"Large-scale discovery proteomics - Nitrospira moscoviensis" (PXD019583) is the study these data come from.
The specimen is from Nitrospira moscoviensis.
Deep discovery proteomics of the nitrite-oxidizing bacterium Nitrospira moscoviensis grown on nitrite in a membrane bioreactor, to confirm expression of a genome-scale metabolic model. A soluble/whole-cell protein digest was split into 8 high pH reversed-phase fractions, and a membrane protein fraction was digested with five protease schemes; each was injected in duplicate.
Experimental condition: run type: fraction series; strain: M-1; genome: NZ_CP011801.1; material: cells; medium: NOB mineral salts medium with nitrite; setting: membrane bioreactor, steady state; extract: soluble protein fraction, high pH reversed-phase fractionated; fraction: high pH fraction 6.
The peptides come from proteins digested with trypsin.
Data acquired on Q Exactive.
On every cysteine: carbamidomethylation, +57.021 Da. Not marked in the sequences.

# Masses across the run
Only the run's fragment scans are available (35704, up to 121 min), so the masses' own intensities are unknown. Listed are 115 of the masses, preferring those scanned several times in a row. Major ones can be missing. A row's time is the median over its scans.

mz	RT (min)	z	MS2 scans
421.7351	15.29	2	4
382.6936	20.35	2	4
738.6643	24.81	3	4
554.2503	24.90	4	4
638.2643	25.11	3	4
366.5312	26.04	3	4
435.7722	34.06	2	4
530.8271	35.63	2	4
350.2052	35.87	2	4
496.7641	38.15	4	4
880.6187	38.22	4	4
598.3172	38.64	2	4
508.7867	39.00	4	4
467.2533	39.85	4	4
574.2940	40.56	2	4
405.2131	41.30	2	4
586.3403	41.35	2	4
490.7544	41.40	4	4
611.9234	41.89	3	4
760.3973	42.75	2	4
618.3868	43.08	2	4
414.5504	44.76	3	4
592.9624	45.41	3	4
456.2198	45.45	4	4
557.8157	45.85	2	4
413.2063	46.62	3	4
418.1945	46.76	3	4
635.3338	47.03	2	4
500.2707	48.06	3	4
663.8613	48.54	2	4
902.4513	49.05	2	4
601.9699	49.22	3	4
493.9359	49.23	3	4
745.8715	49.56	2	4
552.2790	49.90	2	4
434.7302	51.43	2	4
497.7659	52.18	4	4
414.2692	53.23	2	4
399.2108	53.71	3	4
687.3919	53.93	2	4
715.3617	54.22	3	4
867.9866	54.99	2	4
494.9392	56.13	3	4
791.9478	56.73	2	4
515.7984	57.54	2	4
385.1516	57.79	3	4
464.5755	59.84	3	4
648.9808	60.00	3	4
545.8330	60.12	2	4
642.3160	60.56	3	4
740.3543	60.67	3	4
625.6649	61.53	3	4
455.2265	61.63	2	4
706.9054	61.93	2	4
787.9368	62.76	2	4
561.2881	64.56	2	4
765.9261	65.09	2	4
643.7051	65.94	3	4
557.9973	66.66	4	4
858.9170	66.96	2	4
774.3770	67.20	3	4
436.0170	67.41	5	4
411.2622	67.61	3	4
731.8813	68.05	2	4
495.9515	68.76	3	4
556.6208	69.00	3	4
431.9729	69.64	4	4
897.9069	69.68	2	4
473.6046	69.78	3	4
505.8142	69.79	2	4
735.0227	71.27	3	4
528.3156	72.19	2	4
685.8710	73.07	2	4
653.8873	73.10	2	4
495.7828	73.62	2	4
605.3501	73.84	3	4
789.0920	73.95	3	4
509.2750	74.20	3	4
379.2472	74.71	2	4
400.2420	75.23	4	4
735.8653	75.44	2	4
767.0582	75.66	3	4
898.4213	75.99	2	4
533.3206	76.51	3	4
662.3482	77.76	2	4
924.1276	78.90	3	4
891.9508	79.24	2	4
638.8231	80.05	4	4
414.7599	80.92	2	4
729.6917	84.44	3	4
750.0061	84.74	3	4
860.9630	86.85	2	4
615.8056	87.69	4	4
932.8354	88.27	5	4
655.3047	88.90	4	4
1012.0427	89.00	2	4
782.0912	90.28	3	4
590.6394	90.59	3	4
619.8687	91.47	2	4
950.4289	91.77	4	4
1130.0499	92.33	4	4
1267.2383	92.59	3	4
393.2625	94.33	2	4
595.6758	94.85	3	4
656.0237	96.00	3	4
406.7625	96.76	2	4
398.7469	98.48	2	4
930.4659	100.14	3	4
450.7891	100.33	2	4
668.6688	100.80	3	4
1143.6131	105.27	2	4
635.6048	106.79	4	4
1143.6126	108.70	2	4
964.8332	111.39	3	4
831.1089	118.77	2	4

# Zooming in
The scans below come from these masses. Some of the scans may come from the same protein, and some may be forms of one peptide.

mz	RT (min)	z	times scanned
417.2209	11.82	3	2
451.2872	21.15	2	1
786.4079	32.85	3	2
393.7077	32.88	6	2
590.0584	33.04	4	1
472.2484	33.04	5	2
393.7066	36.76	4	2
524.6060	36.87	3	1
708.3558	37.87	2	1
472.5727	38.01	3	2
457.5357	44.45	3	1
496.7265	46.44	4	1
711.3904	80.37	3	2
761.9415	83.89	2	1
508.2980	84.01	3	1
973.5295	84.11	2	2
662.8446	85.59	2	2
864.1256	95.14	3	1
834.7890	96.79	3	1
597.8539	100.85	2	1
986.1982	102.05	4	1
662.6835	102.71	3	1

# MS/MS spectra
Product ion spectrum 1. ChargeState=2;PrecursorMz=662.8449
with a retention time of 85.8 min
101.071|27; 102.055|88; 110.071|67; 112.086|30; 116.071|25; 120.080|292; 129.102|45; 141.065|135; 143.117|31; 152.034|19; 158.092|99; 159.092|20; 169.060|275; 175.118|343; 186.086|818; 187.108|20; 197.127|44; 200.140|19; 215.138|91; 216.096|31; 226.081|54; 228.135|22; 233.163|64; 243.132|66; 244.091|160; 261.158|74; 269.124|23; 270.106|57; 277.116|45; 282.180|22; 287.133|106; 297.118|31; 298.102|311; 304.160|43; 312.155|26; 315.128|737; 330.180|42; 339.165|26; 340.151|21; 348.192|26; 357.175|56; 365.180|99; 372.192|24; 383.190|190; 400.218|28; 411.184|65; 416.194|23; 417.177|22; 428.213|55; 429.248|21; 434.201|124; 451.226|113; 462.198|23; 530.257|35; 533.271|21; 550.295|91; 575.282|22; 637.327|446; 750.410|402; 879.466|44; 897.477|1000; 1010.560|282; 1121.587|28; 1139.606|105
Labelled peaks:
* 102.06 = Imm-E
* 112.09 = Imm-R-17
* 120.08 = Imm-F
* 158.09 = a2
* 169.06 = b2-17
* 175.12 = y1
* 186.09 = b2
* 187.11 = SV internal
* 215.14 = EI-28 internal
* 216.10 = NE-28 internal
* 226.08 = NE-18 internal
* 233.16 = IF-28 internal
* 243.13 = EI internal
* 244.09 = NE internal
* 261.16 = IF internal
* 277.12 = FE internal
* 287.13 = a3
* 297.12 = b3-18
* 298.10 = b3-17
* 304.16 = y2
* 315.13 = b3
* 330.18 = FLS-18 internal
* 339.17 = NEI-18 internal
* 348.19 = FLS internal
* 357.18 = NEI internal
* 400.22 = a4
* 411.18 = b4-17
* 428.21 = b4
* 434.20 = y3-17
* 451.23 = y3
* 533.27 = y4-17
* 550.30 = y4
* 575.28 = b5
* 637.33 = y5
* 750.41 = y6
* 879.47 = y7-18
* 897.48 = y7
* 1010.56 = y8
* 1121.59 = y9-18
* 1139.61 = y9
Possible peptides:
  ANEIFLSVFER [99%]
Source protein: Fructose-1,6-bisphosphatase class 1 (fbp, A0A0K2GFZ5)

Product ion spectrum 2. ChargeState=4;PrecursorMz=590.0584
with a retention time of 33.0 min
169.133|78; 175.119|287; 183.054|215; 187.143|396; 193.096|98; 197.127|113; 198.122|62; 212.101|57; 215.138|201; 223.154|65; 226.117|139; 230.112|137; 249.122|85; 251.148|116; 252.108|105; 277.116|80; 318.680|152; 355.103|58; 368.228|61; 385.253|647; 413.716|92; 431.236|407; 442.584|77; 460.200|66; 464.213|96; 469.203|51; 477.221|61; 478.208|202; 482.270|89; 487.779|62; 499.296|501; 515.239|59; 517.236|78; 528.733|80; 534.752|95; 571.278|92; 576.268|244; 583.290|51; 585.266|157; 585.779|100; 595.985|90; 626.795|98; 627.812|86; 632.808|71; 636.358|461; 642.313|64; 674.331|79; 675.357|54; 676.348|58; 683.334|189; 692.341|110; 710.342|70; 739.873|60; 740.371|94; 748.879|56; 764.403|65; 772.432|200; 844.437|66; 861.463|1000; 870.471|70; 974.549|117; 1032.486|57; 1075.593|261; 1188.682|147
Labelled peaks:
* 175.12 = y1
* 187.14 = a2
* 197.13 = b2-18
* 198.12 = PQ-28 internal
* 212.10 = NP internal
* 215.14 = b2
* 223.15 = HL-28 internal
* 226.12 = PQ internal
* 230.11 = TQ internal
* 251.15 = HL internal
* 252.11 = HN internal
* 318.68 = y5(2+)
* 368.23 = y3-17
* 385.25 = y3
* 431.24 = y7(2+)
* 442.58 = y11(3+)
* 460.20 = TTQE internal
* 477.22 = PQHN internal
* 482.27 = y4-17
* 487.78 = y8(2+)
* 499.30 = y4
* 576.27 = b10-18(2+)
* 585.27 = b10(2+)
* 632.81 = b11-18(2+)
* 636.36 = y5
* 683.33 = b12-18(2+)
* 692.34 = b12(2+)
* 710.34 = b6
* 739.87 = b13-18(2+)
* 740.37 = b13-17(2+)
* 748.88 = b13(2+)
* 764.40 = y6
* 844.44 = y7-17
* 861.46 = y7
* 974.55 = y8
* 1032.49 = b9
* 1075.59 = y9
* 1188.68 = y10
Possible peptides:
  LTTQEHGQHHLTIPQHNPLR [99%]
Source protein: YcfA family protein (NITMOv2_3350, A0A0K2GGJ1)

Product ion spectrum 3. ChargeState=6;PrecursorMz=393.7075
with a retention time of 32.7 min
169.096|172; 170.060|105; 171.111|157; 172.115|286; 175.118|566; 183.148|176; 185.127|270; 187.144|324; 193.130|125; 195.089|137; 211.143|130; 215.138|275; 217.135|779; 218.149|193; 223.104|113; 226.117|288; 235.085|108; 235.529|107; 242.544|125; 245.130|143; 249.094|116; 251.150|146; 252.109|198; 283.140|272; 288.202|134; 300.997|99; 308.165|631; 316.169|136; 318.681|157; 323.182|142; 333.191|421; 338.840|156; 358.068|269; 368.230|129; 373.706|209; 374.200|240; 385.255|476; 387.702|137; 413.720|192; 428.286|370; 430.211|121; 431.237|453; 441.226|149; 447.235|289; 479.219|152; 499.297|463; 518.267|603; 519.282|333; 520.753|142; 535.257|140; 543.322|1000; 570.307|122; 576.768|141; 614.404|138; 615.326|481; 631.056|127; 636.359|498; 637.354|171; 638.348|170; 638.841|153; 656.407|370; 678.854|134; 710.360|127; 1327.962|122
Same neutral mass as scan 2, at another charge and at about the same time. Shared peaks include scan 2's b2, y1, y3, y4, y5, y5(2+) and y7(2+).
Labelled peaks:
* 175.12 = y1
* 187.14 = a2
* 193.13 = y3(2+)
* 215.14 = b2
* 288.20 = y2
* 318.68 = y5(2+)
* 368.23 = y3-17
* 374.20 = y6-17(2+)
* 385.26 = y3
* 431.24 = y7(2+)
* 499.30 = y4
* 636.36 = y5
Possible peptides:
  LTTQEHGQHHLTIPQHNPLR [90%]
Source protein: YcfA family protein (NITMOv2_3350, A0A0K2GGJ1)

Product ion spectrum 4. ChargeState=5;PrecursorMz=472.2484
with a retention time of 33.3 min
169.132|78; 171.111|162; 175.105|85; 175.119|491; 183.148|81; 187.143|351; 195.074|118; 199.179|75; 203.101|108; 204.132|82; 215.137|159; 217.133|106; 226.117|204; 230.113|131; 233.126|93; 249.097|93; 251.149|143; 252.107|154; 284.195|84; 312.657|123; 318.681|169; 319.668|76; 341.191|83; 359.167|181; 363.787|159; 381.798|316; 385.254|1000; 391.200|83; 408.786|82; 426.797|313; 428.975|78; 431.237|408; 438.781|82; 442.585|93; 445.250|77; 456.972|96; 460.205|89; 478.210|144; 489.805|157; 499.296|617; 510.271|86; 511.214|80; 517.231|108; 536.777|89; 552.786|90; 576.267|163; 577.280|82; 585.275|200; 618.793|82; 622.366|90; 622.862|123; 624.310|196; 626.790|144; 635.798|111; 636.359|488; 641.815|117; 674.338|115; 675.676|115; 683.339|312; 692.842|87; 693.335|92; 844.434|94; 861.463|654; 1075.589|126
Same neutral mass as scan 2, at another charge and at about the same time. Shared peaks include that scan's y3, y4, y5, y5(2+), y7, y7(2+), y9 and y11(3+).
Labelled peaks:
* 175.12 = y1
* 187.14 = a2
* 203.10 = TT internal
* 215.14 = b2
* 226.12 = PQ internal
* 230.11 = TQ internal
* 251.15 = HL internal
* 252.11 = HN internal
* 318.68 = y5(2+)
* 385.25 = y3
* 431.24 = y7(2+)
* 442.59 = y11(3+)
* 460.21 = TTQE internal
* 499.30 = y4
* 576.27 = b10-18(2+)
* 585.28 = b10(2+)
* 636.36 = y5
* 641.82 = b11(2+)
* 683.34 = b12-18(2+)
* 844.43 = y7-17
* 861.46 = y7
* 1075.59 = y9
Possible peptides:
  LTTQEHGQHHLTIPQHNPLR [90%]
Source protein: YcfA family protein (NITMOv2_3350, A0A0K2GGJ1)

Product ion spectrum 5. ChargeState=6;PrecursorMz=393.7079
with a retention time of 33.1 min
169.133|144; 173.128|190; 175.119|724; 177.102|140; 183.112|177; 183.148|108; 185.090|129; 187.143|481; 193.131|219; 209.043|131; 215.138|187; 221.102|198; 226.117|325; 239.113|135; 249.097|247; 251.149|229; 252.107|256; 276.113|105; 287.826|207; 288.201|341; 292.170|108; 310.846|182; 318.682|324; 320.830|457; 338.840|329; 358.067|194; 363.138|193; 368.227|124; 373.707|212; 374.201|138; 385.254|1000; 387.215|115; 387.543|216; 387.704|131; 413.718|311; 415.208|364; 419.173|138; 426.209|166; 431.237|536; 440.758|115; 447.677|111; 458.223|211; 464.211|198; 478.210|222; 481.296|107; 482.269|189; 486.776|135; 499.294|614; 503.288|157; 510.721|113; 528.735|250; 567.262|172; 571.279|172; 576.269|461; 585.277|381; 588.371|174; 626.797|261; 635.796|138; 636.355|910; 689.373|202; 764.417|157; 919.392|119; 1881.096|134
The same neutral mass as scan 2, at another charge and at about the same time. The peaks in common include scan 2's b10(2+), y1, y3, y4, y5, y5(2+), y6 and y7(2+).
Labelled peaks:
* 175.12 = y1
* 187.14 = a2
* 193.13 = y3(2+)
* 215.14 = b2
* 226.12 = PQ internal
* 251.15 = HL internal
* 252.11 = HN internal
* 287.83 = y7(3+)
* 288.20 = y2
* 318.68 = y5(2+)
* 368.23 = y3-17
* 374.20 = y6-17(2+)
* 385.25 = y3
* 431.24 = y7(2+)
* 482.27 = y4-17
* 499.29 = y4
* 576.27 = b10-18(2+)
* 585.28 = b10(2+)
* 636.36 = y5
* 764.42 = y6
Possible peptides:
  LTTQEHGQHHLTIPQHNPLR [90%]
Source protein: YcfA family protein (NITMOv2_3350, A0A0K2GGJ1)

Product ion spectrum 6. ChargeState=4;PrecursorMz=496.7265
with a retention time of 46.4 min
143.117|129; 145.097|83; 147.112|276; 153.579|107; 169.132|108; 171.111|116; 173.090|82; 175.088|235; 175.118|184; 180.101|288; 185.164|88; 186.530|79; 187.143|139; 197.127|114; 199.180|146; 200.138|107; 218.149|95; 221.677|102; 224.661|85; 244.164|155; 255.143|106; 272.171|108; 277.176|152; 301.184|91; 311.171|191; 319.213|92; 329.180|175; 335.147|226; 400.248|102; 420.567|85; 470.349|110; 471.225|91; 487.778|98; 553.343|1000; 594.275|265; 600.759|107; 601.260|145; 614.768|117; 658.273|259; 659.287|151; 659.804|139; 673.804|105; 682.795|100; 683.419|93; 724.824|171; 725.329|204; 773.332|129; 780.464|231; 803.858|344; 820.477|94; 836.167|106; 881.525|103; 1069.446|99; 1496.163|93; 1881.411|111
Labelled peaks: no assignments
Possible peptides: no confident match

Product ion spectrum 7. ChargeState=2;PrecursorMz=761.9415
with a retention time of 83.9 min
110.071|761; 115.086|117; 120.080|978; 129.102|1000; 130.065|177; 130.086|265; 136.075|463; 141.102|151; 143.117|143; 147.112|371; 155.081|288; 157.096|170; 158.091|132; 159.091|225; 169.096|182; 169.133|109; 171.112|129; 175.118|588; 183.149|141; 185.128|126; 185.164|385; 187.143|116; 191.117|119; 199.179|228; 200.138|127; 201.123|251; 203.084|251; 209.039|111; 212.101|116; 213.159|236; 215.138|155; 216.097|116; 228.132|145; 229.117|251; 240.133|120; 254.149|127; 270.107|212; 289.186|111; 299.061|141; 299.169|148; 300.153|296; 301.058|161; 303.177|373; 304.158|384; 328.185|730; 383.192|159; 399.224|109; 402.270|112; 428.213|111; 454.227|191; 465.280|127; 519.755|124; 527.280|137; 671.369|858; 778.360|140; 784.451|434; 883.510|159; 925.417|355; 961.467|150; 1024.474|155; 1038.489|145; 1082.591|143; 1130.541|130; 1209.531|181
Labelled peaks:
* 129.10 = y1-18
* 130.09 = y1-17
* 147.11 = y1
* 185.16 = a2
* 200.14 = y2-18
* 201.12 = y2-17
* 213.16 = b2
* 270.11 = PGD internal
* 289.19 = y3
* 299.17 = AQV internal
* 300.15 = DLA internal
* 328.19 = b3
* 383.19 = LPGD internal
* 399.22 = VDLA internal
* 402.27 = y4
* 428.21 = DLAQ internal
* 454.23 = PGDLA internal
* 671.37 = y7
* 784.45 = y8
Possible peptides:
  IVDLAQVLPGDLAAK [99%]
Source protein: TPM domain-containing protein (NITMOv2_4639, A0A0K2GJ90)

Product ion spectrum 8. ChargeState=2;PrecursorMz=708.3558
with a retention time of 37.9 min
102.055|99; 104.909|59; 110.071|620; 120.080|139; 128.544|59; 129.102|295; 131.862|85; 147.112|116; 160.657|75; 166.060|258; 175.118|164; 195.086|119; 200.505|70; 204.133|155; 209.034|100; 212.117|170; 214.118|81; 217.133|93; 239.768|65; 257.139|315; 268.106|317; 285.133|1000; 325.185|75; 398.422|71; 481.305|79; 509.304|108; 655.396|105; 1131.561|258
Labelled peaks:
* 102.06 = Imm-E
* 110.07 = Imm-H
* 120.08 = Imm-F
* 129.10 = y1-18
* 147.11 = y1
* 257.14 = a2
* 285.13 = b2
* 1131.56 = y9
Possible peptides:
  FHPFYPEHTLK [60%]
Source protein: Putative quinol-cytochrome c reductase, cytochrome b subunit (NITMOv2_1280, A0A0K2G9T1), if the peptide is right

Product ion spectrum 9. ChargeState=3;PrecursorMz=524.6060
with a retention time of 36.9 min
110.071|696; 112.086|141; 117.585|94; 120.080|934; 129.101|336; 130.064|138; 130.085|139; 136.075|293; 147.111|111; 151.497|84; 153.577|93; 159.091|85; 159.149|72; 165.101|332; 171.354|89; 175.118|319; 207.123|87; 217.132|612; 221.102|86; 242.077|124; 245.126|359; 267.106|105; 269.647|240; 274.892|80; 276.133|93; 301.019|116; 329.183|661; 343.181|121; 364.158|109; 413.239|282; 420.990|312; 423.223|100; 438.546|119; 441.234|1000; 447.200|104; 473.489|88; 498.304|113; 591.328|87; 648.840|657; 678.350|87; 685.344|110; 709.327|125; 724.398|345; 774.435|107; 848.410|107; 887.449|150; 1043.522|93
Labelled peaks:
* 110.07 = Imm-H
* 112.09 = Imm-R-17
* 120.08 = Imm-F
* 129.10 = y1-18
* 130.09 = y1-17
* 136.08 = Imm-Y
* 147.11 = y1
* 217.13 = PF-28 internal
* 245.13 = PF internal
* 267.11 = EH internal
* 269.65 = b4(2+)
* 343.18 = b5(2+)
* 364.16 = PEH internal
* 413.24 = a3
* 423.22 = b3-18
* 441.23 = b3
* 498.30 = y4
* 685.34 = b5
* 724.40 = y6
* 848.41 = b6
* 887.45 = y7
Possible peptides:
  RFHPFYPEHTLK [99%]
Source protein: Putative quinol-cytochrome c reductase, cytochrome b subunit (NITMOv2_1280, A0A0K2G9T1)

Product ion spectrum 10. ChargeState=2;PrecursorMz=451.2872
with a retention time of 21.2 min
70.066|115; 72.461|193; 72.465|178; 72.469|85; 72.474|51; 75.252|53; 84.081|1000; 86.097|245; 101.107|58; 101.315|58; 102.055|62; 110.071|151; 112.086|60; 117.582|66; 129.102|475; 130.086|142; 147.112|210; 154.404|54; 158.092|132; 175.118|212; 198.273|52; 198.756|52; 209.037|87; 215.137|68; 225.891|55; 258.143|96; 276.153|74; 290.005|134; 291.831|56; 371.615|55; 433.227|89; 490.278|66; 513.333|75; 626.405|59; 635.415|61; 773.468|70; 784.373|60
Labelled peaks:
* 84.08 = Imm-K-17
* 86.10 = Imm-L/I
* 101.11 = a1
* 102.06 = Imm-E
* 129.10 = y1-18
* 130.09 = y1-17
* 147.11 = y1
* 258.14 = y2-18
* 276.15 = y2
* 490.28 = y4
* 513.33 = b5
* 773.47 = y7
Possible peptides:
  KGLITIEK [99%]
Source protein: Probable transcriptional regulatory protein NITMOv2_0348 (NITMOv2_0348, A0A0K2G732)

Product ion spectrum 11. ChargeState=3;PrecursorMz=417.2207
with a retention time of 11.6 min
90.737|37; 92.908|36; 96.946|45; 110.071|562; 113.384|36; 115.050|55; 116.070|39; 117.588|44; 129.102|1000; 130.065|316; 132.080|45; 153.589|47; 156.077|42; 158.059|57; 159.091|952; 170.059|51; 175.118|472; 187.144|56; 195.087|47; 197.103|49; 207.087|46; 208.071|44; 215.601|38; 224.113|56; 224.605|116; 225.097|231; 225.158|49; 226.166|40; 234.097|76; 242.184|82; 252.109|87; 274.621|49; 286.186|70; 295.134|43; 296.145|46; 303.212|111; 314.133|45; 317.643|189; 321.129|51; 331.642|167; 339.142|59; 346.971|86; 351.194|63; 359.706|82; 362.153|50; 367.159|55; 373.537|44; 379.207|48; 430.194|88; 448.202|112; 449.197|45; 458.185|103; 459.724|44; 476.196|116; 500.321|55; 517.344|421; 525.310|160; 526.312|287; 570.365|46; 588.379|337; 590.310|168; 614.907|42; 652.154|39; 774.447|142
Labelled peaks:
* 110.07 = Imm-H
* 115.05 = b2
* 159.09 = Imm-W
* 175.12 = y1
* 195.09 = GH internal
* 197.10 = HS-28 internal
* 207.09 = HS-18 internal
* 224.11 = a3
* 225.10 = HS internal
* 234.10 = b3-18
* 242.18 = IK internal
* 252.11 = b3
* 286.19 = y2-17
* 303.21 = y2
* 321.13 = b4-18
* 331.64 = b6(2+)
* 339.14 = b4
* 362.15 = HSH internal
* 367.16 = b7(2+)
* 379.21 = y9(3+)
* 448.20 = a5
* 458.19 = b5-18
* 476.20 = b5
* 500.32 = y4-17
* 517.34 = y4
* 570.37 = y5-18
* 588.38 = y5
* 774.45 = y6
Possible peptides:
  GGHSHWATIKR [99%]
Source protein: Probable transcriptional regulatory protein NITMOv2_0348 (NITMOv2_0348, A0A0K2G732)

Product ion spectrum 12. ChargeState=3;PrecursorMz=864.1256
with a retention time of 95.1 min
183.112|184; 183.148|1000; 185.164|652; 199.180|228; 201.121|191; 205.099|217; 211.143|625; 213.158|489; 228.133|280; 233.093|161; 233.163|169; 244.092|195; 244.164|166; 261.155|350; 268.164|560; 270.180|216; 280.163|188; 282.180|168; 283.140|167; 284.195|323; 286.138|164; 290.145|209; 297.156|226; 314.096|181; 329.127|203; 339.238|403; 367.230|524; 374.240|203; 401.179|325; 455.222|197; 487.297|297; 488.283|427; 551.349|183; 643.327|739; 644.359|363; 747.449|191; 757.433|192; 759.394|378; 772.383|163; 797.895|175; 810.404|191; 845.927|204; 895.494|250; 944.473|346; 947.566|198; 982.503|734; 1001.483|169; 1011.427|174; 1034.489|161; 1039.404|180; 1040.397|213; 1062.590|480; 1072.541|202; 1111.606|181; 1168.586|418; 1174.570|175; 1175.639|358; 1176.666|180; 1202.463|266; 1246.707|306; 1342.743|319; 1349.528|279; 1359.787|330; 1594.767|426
Labelled peaks:
* 401.18 = b4
* 643.33 = y5
* 772.38 = y6
* 797.90 = y14(2+)
* 845.93 = y15-17(2+)
* 982.50 = y8
* 1168.59 = y10
* 1594.77 = y14
Possible peptides:
  TGNQVAVLVLPSLEGEPLEPFSHR isolated at M+1 [90%]
Source protein: TPM domain-containing protein (NITMOv2_4639, A0A0K2GJ90)

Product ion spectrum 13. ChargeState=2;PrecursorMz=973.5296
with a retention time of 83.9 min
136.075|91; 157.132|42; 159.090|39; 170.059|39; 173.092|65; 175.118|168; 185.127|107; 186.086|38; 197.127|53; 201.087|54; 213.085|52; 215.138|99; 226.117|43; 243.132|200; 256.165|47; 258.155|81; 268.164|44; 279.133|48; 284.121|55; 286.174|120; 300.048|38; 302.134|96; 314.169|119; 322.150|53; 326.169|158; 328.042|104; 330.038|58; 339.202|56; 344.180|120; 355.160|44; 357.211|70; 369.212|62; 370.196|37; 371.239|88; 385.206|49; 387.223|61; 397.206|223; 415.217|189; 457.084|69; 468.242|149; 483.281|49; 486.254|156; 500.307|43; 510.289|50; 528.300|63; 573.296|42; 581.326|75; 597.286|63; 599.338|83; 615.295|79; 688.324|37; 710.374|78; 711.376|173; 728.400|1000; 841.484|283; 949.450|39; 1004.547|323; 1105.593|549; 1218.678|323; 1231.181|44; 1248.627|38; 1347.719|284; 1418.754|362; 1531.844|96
Labelled peaks:
* 136.08 = Imm-Y
* 157.13 = AL-28 internal
* 173.09 = TA internal
* 175.12 = y1
* 185.13 = AL internal
* 201.09 = AE internal
* 215.14 = a2
* 226.12 = PQ internal
* 243.13 = b2
* 256.17 = ALA internal
* 268.16 = TAL-18 internal
* 284.12 = ETA-18 internal
* 286.17 = TAL internal
* 302.13 = ETA internal
* 314.17 = LAE internal
* 326.17 = b3-18
* 339.20 = IPQ internal
* 344.18 = b3
* 357.21 = TALA internal
* 371.24 = y3-18
* 385.21 = ALAE internal
* 387.22 = a4
* 397.21 = b4-18
* 415.22 = b4
* 500.31 = a5
* 510.29 = b5-18
* 528.30 = b5
* 581.33 = b6-18
* 599.34 = b6
* 710.37 = b7-18
* 711.38 = y6-17
* 728.40 = y6
* 841.48 = y7
* 1004.55 = y8
* 1347.72 = y11
* 1418.75 = y12
* 1531.84 = y13
Possible peptides:
  IETALAEITYIPQNTIR [99%]
Source protein: Probable transcriptional regulatory protein NITMOv2_0348 (NITMOv2_0348, A0A0K2G732)

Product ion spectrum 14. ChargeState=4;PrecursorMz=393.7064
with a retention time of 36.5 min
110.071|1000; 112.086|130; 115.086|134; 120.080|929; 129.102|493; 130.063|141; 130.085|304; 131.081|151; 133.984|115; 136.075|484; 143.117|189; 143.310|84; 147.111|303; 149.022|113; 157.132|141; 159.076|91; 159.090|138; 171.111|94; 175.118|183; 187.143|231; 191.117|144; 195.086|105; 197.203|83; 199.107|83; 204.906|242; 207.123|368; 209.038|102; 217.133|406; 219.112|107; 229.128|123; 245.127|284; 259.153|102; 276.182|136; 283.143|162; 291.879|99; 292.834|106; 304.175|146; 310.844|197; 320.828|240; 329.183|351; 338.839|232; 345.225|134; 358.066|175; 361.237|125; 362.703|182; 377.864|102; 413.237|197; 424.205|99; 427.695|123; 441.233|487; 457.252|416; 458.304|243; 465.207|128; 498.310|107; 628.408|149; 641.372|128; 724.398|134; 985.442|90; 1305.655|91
The same neutral mass as scan 9, in a different charge state and at about the same time. Shared peaks include that scan's b3, y1, y4 and y6.
Labelled peaks:
* 110.07 = Imm-H
* 112.09 = Imm-R-17
* 120.08 = Imm-F
* 129.10 = y1-18
* 130.09 = y1-17
* 136.08 = Imm-Y
* 147.11 = y1
* 229.13 = b5(3+)
* 276.18 = a2
* 304.18 = b2
* 362.70 = y6(2+)
* 377.86 = y9(3+)
* 413.24 = a3
* 424.21 = b3-17
* 441.23 = b3
* 465.21 = PEHT internal
* 498.31 = y4
* 724.40 = y6
Possible peptides:
  RFHPFYPEHTLK [99%]
Source protein: Putative quinol-cytochrome c reductase, cytochrome b subunit (NITMOv2_1280, A0A0K2G9T1)

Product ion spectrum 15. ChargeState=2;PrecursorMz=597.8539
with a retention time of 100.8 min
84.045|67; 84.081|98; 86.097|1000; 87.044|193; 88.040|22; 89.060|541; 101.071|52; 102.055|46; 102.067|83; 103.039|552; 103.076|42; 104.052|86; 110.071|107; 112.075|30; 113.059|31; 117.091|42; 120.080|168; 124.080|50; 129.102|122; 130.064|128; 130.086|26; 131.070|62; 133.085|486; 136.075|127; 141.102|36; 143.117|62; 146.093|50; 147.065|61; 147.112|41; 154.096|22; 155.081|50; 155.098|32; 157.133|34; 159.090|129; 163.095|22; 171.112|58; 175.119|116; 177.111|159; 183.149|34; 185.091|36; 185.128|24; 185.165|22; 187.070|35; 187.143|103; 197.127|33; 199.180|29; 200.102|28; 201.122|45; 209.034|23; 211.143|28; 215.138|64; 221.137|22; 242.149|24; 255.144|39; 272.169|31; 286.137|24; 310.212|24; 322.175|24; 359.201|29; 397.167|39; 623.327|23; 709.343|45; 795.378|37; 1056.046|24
Labelled peaks: no assignments
Possible peptides: unknown

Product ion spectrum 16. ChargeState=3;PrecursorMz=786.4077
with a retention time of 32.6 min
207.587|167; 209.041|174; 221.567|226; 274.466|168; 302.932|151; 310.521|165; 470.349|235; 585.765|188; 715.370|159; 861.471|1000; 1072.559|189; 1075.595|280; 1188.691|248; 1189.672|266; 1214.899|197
The same neutral mass as scan 2, in a different charge state and at about the same time. Recurring here: scan 2's y7, y9 and y10.
Labelled peaks:
* 861.47 = y7
* 1075.60 = y9
* 1188.69 = y10
Possible peptides:
  LTTQEHGQHHLTIPQHNPLR [60%]
Source protein: YcfA family protein (NITMOv2_3350, A0A0K2GGJ1), if the peptide is right

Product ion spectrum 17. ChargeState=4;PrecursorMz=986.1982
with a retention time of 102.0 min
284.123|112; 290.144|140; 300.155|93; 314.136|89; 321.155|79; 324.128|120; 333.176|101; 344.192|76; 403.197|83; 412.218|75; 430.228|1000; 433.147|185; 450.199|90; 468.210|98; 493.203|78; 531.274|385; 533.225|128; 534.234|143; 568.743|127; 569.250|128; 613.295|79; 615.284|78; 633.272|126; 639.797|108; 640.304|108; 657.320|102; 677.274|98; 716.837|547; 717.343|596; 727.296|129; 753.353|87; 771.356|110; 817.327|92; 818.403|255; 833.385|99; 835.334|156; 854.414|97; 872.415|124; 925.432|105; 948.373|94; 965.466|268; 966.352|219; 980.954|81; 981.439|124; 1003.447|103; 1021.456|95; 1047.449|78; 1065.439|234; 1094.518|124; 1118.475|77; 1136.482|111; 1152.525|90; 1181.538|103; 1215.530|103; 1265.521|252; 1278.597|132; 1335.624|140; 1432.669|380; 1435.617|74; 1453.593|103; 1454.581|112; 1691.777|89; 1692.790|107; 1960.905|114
Labelled peaks: no assignments
Possible peptides: no peptide assigned

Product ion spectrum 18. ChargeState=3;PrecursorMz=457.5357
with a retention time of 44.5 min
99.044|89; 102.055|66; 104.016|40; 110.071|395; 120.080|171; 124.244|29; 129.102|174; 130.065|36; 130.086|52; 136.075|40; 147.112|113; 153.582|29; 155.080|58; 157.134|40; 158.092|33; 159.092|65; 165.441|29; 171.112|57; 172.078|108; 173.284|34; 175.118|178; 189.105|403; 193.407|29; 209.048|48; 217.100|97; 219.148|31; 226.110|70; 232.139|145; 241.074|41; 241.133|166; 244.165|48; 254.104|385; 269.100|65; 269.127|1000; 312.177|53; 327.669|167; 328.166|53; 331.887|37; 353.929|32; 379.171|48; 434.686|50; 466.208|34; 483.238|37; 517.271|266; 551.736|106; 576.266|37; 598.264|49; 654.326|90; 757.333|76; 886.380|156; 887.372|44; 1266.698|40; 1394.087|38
Labelled peaks: no assignments
Possible peptides: no peptide assigned

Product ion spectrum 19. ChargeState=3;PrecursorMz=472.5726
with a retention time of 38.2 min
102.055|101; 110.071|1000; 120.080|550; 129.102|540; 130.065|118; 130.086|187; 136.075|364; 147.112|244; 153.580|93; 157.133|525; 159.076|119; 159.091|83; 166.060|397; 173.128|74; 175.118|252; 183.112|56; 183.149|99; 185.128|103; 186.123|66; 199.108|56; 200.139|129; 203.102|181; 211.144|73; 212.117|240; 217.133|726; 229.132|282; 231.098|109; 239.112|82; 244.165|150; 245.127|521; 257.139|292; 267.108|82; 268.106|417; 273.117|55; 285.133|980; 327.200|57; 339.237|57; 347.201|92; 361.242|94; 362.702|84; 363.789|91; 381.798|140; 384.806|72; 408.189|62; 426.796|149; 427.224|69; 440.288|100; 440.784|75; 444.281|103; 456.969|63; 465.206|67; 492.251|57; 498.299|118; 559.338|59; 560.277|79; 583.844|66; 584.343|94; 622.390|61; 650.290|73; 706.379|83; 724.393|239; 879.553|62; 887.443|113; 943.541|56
Compared with scan 9, this peptide measures about 156.10 Da lighter. Shared peaks include scan 9's y1, y4 and y6. Shifted by that mass: that scan's b3 to 285.13 (b2 here).
Labelled peaks:
* 102.06 = Imm-E
* 110.07 = Imm-H
* 120.08 = Imm-F
* 129.10 = y1-18
* 130.09 = y1-17
* 136.08 = Imm-Y
* 147.11 = y1
* 257.14 = a2
* 285.13 = b2
* 361.24 = y3
* 362.70 = y6(2+)
* 408.19 = PFY internal
* 465.21 = PEHT internal
* 498.30 = y4
* 706.38 = y6-18
* 724.39 = y6
Possible peptides:
  FHPFYPEHTLK [99%]
Source protein: Putative quinol-cytochrome c reductase, cytochrome b subunit (NITMOv2_1280, A0A0K2G9T1)

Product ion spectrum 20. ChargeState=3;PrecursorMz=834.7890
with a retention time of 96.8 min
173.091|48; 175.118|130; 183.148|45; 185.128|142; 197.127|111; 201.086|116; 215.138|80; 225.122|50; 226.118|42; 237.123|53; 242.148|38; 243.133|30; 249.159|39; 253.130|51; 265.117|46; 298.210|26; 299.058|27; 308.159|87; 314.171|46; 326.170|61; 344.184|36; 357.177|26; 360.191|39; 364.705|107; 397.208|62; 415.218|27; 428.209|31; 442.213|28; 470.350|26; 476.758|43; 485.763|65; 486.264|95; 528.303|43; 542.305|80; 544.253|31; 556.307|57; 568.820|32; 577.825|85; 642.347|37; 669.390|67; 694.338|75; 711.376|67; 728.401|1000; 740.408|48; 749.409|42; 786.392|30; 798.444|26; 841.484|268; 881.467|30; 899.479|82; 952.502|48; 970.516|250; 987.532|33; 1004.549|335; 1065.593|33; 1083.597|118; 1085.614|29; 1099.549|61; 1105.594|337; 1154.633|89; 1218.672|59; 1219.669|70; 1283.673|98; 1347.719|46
Labelled peaks:
* 173.09 = TA internal
* 175.12 = y1
* 185.13 = b2
* 197.13 = IT-18 internal
* 201.09 = AE internal
* 215.14 = IT internal
* 225.12 = IE-18 internal
* 226.12 = PQ internal
* 237.12 = TY-28 internal
* 242.15 = b3
* 243.13 = IE internal
* 265.12 = TY internal
* 314.17 = LAE internal
* 357.18 = b4
* 364.71 = y6(2+)
* 415.22 = IETA internal
* 428.21 = b5
* 476.76 = b10-18(2+)
* 485.76 = b10(2+)
* 486.26 = y4-17
* 542.31 = b11(2+)
* 556.31 = b6
* 568.82 = b12-18(2+)
* 577.83 = b12(2+)
* 642.35 = b13(2+)
* 669.39 = b7
* 711.38 = y6-17
* 728.40 = y6
* 740.41 = b15-18(2+)
* 749.41 = b15(2+)
* 841.48 = y7
* 881.47 = b9-18
* 899.48 = b9
* 952.50 = b10-18
* 970.52 = b10
* 987.53 = y8-17
* 1004.55 = y8
* 1065.59 = b11-18
* 1083.60 = b11
* 1105.59 = y9
* 1154.63 = b12
* 1218.67 = y10
* 1219.67 = y10 isotope
* 1283.67 = b13
* 1347.72 = y11
Possible peptides:
  ALGDAKIETALAEITYIPQNTIR isolated at M+1 [99%]
Source protein: Probable transcriptional regulatory protein NITMOv2_0348 (NITMOv2_0348, A0A0K2G732)

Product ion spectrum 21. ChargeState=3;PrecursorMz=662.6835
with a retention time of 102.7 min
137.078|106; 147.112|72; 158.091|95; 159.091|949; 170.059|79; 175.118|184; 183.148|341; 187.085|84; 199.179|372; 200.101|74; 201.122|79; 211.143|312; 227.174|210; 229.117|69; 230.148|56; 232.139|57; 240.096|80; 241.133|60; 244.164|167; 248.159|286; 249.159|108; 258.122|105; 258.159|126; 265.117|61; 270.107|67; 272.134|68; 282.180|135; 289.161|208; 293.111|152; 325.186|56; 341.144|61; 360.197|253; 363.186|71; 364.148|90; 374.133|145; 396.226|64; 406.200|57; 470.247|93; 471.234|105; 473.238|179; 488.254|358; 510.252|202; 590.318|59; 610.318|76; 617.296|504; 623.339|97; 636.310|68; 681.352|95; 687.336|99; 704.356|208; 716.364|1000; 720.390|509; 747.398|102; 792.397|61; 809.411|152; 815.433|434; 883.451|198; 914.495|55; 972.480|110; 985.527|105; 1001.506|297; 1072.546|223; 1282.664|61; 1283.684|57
Labelled peaks:
* 158.09 = y1-17
* 159.09 = Imm-W
* 175.12 = y1
* 183.15 = PL-28 internal
* 199.18 = a2
* 200.10 = QA internal
* 201.12 = VE-28 internal
* 211.14 = PL internal
* 227.17 = b2
* 229.12 = VE internal
* 232.14 = y2
* 258.12 = AW internal
* 265.12 = YE-28 internal
* 272.13 = y3-17
* 282.18 = PLA internal
* 289.16 = y3
* 293.11 = YE internal
* 325.19 = NPL internal
* 360.20 = y4
* 364.15 = YEA internal
* 471.23 = y5-17
* 488.25 = y5
* 590.32 = b5
* 617.30 = y6
* 687.34 = b6-17
* 704.36 = b6
* 716.36 = y7
* 815.43 = y8
* 914.50 = b8
* 985.53 = b9
* 1001.51 = y9
* 1072.55 = y10
Possible peptides:
  LLYEANPLAWVVEQAGGR [99%]
Source protein: Fructose-1,6-bisphosphatase class 1 (fbp, A0A0K2GFZ5)

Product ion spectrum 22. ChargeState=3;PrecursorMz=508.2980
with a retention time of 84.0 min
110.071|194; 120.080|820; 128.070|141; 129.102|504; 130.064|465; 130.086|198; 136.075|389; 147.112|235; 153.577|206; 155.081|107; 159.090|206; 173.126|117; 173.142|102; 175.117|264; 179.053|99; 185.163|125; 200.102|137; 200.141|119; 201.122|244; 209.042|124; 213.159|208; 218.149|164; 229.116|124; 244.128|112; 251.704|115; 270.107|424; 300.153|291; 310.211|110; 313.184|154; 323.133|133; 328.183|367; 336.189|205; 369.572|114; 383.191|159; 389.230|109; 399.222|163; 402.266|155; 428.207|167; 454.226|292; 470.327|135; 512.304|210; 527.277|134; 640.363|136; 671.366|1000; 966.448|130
Same neutral mass as scan 7, at another charge and at about the same time. The peaks in common include that scan's b2, b3, y1, y4 and y7.
Labelled peaks:
* 129.10 = y1-18
* 130.09 = y1-17
* 147.11 = y1
* 185.16 = a2
* 201.12 = y2-17
* 213.16 = b2
* 218.15 = y2
* 270.11 = PGD internal
* 300.15 = DLA internal
* 310.21 = VLP internal
* 313.18 = LAQ internal
* 328.18 = b3
* 336.19 = y7(2+)
* 383.19 = LPGD internal
* 399.22 = VDLA internal
* 402.27 = y4
* 454.23 = PGDLA internal
* 512.30 = b5
* 640.36 = b6
* 671.37 = y7
Possible peptides:
  IVDLAQVLPGDLAAK [99%]
Source protein: TPM domain-containing protein (NITMOv2_4639, A0A0K2GJ90)

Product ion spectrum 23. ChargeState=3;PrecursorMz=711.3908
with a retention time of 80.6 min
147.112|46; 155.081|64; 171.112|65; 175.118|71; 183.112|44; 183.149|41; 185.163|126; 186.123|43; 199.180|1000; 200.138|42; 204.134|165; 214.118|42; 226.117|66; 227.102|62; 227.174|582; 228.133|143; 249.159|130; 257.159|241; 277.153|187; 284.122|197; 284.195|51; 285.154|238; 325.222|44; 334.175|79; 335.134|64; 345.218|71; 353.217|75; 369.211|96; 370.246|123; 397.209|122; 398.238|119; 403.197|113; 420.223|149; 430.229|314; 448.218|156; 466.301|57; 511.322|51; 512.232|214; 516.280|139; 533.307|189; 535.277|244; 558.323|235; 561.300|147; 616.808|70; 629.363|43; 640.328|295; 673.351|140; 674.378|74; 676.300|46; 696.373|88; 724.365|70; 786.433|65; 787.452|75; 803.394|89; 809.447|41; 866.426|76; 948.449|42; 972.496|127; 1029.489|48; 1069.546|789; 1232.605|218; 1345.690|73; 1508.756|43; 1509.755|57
Labelled peaks:
* 147.11 = y1
* 155.08 = PG internal
* 171.11 = IG internal
* 186.12 = y2-18
* 199.18 = a2
* 204.13 = y2
* 227.10 = PE internal
* 227.17 = b2
* 228.13 = IGG internal
* 249.16 = IY-28 internal
* 277.15 = IY internal
* 284.12 = PGE internal
* 284.20 = LIG internal
* 285.15 = IGGG internal
* 334.18 = GIY internal
* 397.21 = PGEI internal
* 430.23 = y4
* 511.32 = b6
* 512.23 = PGEID internal
* 535.28 = y10(2+)
* 558.32 = y5
* 616.81 = y11(2+)
* 640.33 = PGEIDK internal
* 673.35 = y6
* 786.43 = y7
* 972.50 = y9
* 1069.55 = y10
* 1232.61 = y11
* 1345.69 = y12
* 1508.76 = y13
* 1509.76 = y13 isotope
Possible peptides:
  LLIGGGIYLYPGEIDKPEGK [99%]
Source protein: Fructose-1,6-bisphosphatase class 1 (fbp, A0A0K2GFZ5)

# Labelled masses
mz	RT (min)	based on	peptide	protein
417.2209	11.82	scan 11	GGHSHWATIKR	Probable transcriptional regulatory protein NITMOv2_0348 (A0A0K2G732)
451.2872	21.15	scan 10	KGLITIEK	Probable transcriptional regulatory protein NITMOv2_0348 (A0A0K2G732)
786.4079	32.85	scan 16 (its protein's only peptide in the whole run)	LTTQEHGQHHLTIPQHNPLR (uncertain)	YcfA family protein (A0A0K2GGJ1), if the peptide is right (rests on one peptide)
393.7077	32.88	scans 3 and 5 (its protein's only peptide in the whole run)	LTTQEHGQHHLTIPQHNPLR	YcfA family protein (A0A0K2GGJ1) (rests on one peptide)
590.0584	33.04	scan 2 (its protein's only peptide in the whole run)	LTTQEHGQHHLTIPQHNPLR	YcfA family protein (A0A0K2GGJ1) (rests on one peptide)
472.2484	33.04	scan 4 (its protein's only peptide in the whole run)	LTTQEHGQHHLTIPQHNPLR	YcfA family protein (A0A0K2GGJ1) (rests on one peptide)
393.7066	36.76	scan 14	RFHPFYPEHTLK	Putative quinol-cytochrome c reductase, cytochrome b subunit (A0A0K2G9T1)
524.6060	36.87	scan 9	RFHPFYPEHTLK	Putative quinol-cytochrome c reductase, cytochrome b subunit (A0A0K2G9T1)
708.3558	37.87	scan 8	FHPFYPEHTLK (uncertain)	Putative quinol-cytochrome c reductase, cytochrome b subunit (A0A0K2G9T1), if the peptide is right
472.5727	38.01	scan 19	FHPFYPEHTLK	Putative quinol-cytochrome c reductase, cytochrome b subunit (A0A0K2G9T1)
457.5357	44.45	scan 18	no label	-
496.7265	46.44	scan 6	no label	-
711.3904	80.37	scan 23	LLIGGGIYLYPGEIDKPEGK	fbp
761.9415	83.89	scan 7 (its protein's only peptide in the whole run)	IVDLAQVLPGDLAAK	TPM domain-containing protein (A0A0K2GJ90) (rests on one peptide)
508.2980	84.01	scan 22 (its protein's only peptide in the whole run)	IVDLAQVLPGDLAAK	TPM domain-containing protein (A0A0K2GJ90) (rests on one peptide)
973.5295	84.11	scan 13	IETALAEITYIPQNTIR	Probable transcriptional regulatory protein NITMOv2_0348 (A0A0K2G732)
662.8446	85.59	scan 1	ANEIFLSVFER	fbp
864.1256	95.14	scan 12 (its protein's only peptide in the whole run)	TGNQVAVLVLPSLEGEPLEPFSHR isolated at M+1	TPM domain-containing protein (A0A0K2GJ90) (rests on one peptide)
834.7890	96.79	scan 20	ALGDAKIETALAEITYIPQNTIR isolated at M+1	Probable transcriptional regulatory protein NITMOv2_0348 (A0A0K2G732)
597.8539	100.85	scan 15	no label	-
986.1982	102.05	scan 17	no label	-
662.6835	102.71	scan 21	LLYEANPLAWVVEQAGGR	fbp

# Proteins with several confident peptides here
- Scans 1, 21 and 23: 3 peptides of Fructose-1,6-bisphosphatase class 1 (fbp, A0A0K2GFZ5). These scans cover residues 65-75, 245-264 and 267-284 of its 325 residues.
- Scans 7, 12 and 22: 2 peptides of TPM domain-containing protein (NITMOv2_4639, A0A0K2GJ90). These scans cover residues 33-47 and 59-82 of its 283 residues.
- Scans 9, 14 and 19: 2 peptides of Putative quinol-cytochrome c reductase, cytochrome b subunit (NITMOv2_1280, A0A0K2G9T1). These scans cover residues 227-238 of its 348 residues. Scan 8 may belong here too.
- Scans 10, 11, 13 and 20: 4 peptides of Probable transcriptional regulatory protein NITMOv2_0348 (NITMOv2_0348, A0A0K2G732). These scans cover residues 2-12, 136-143 and 185-207 of its 252 residues.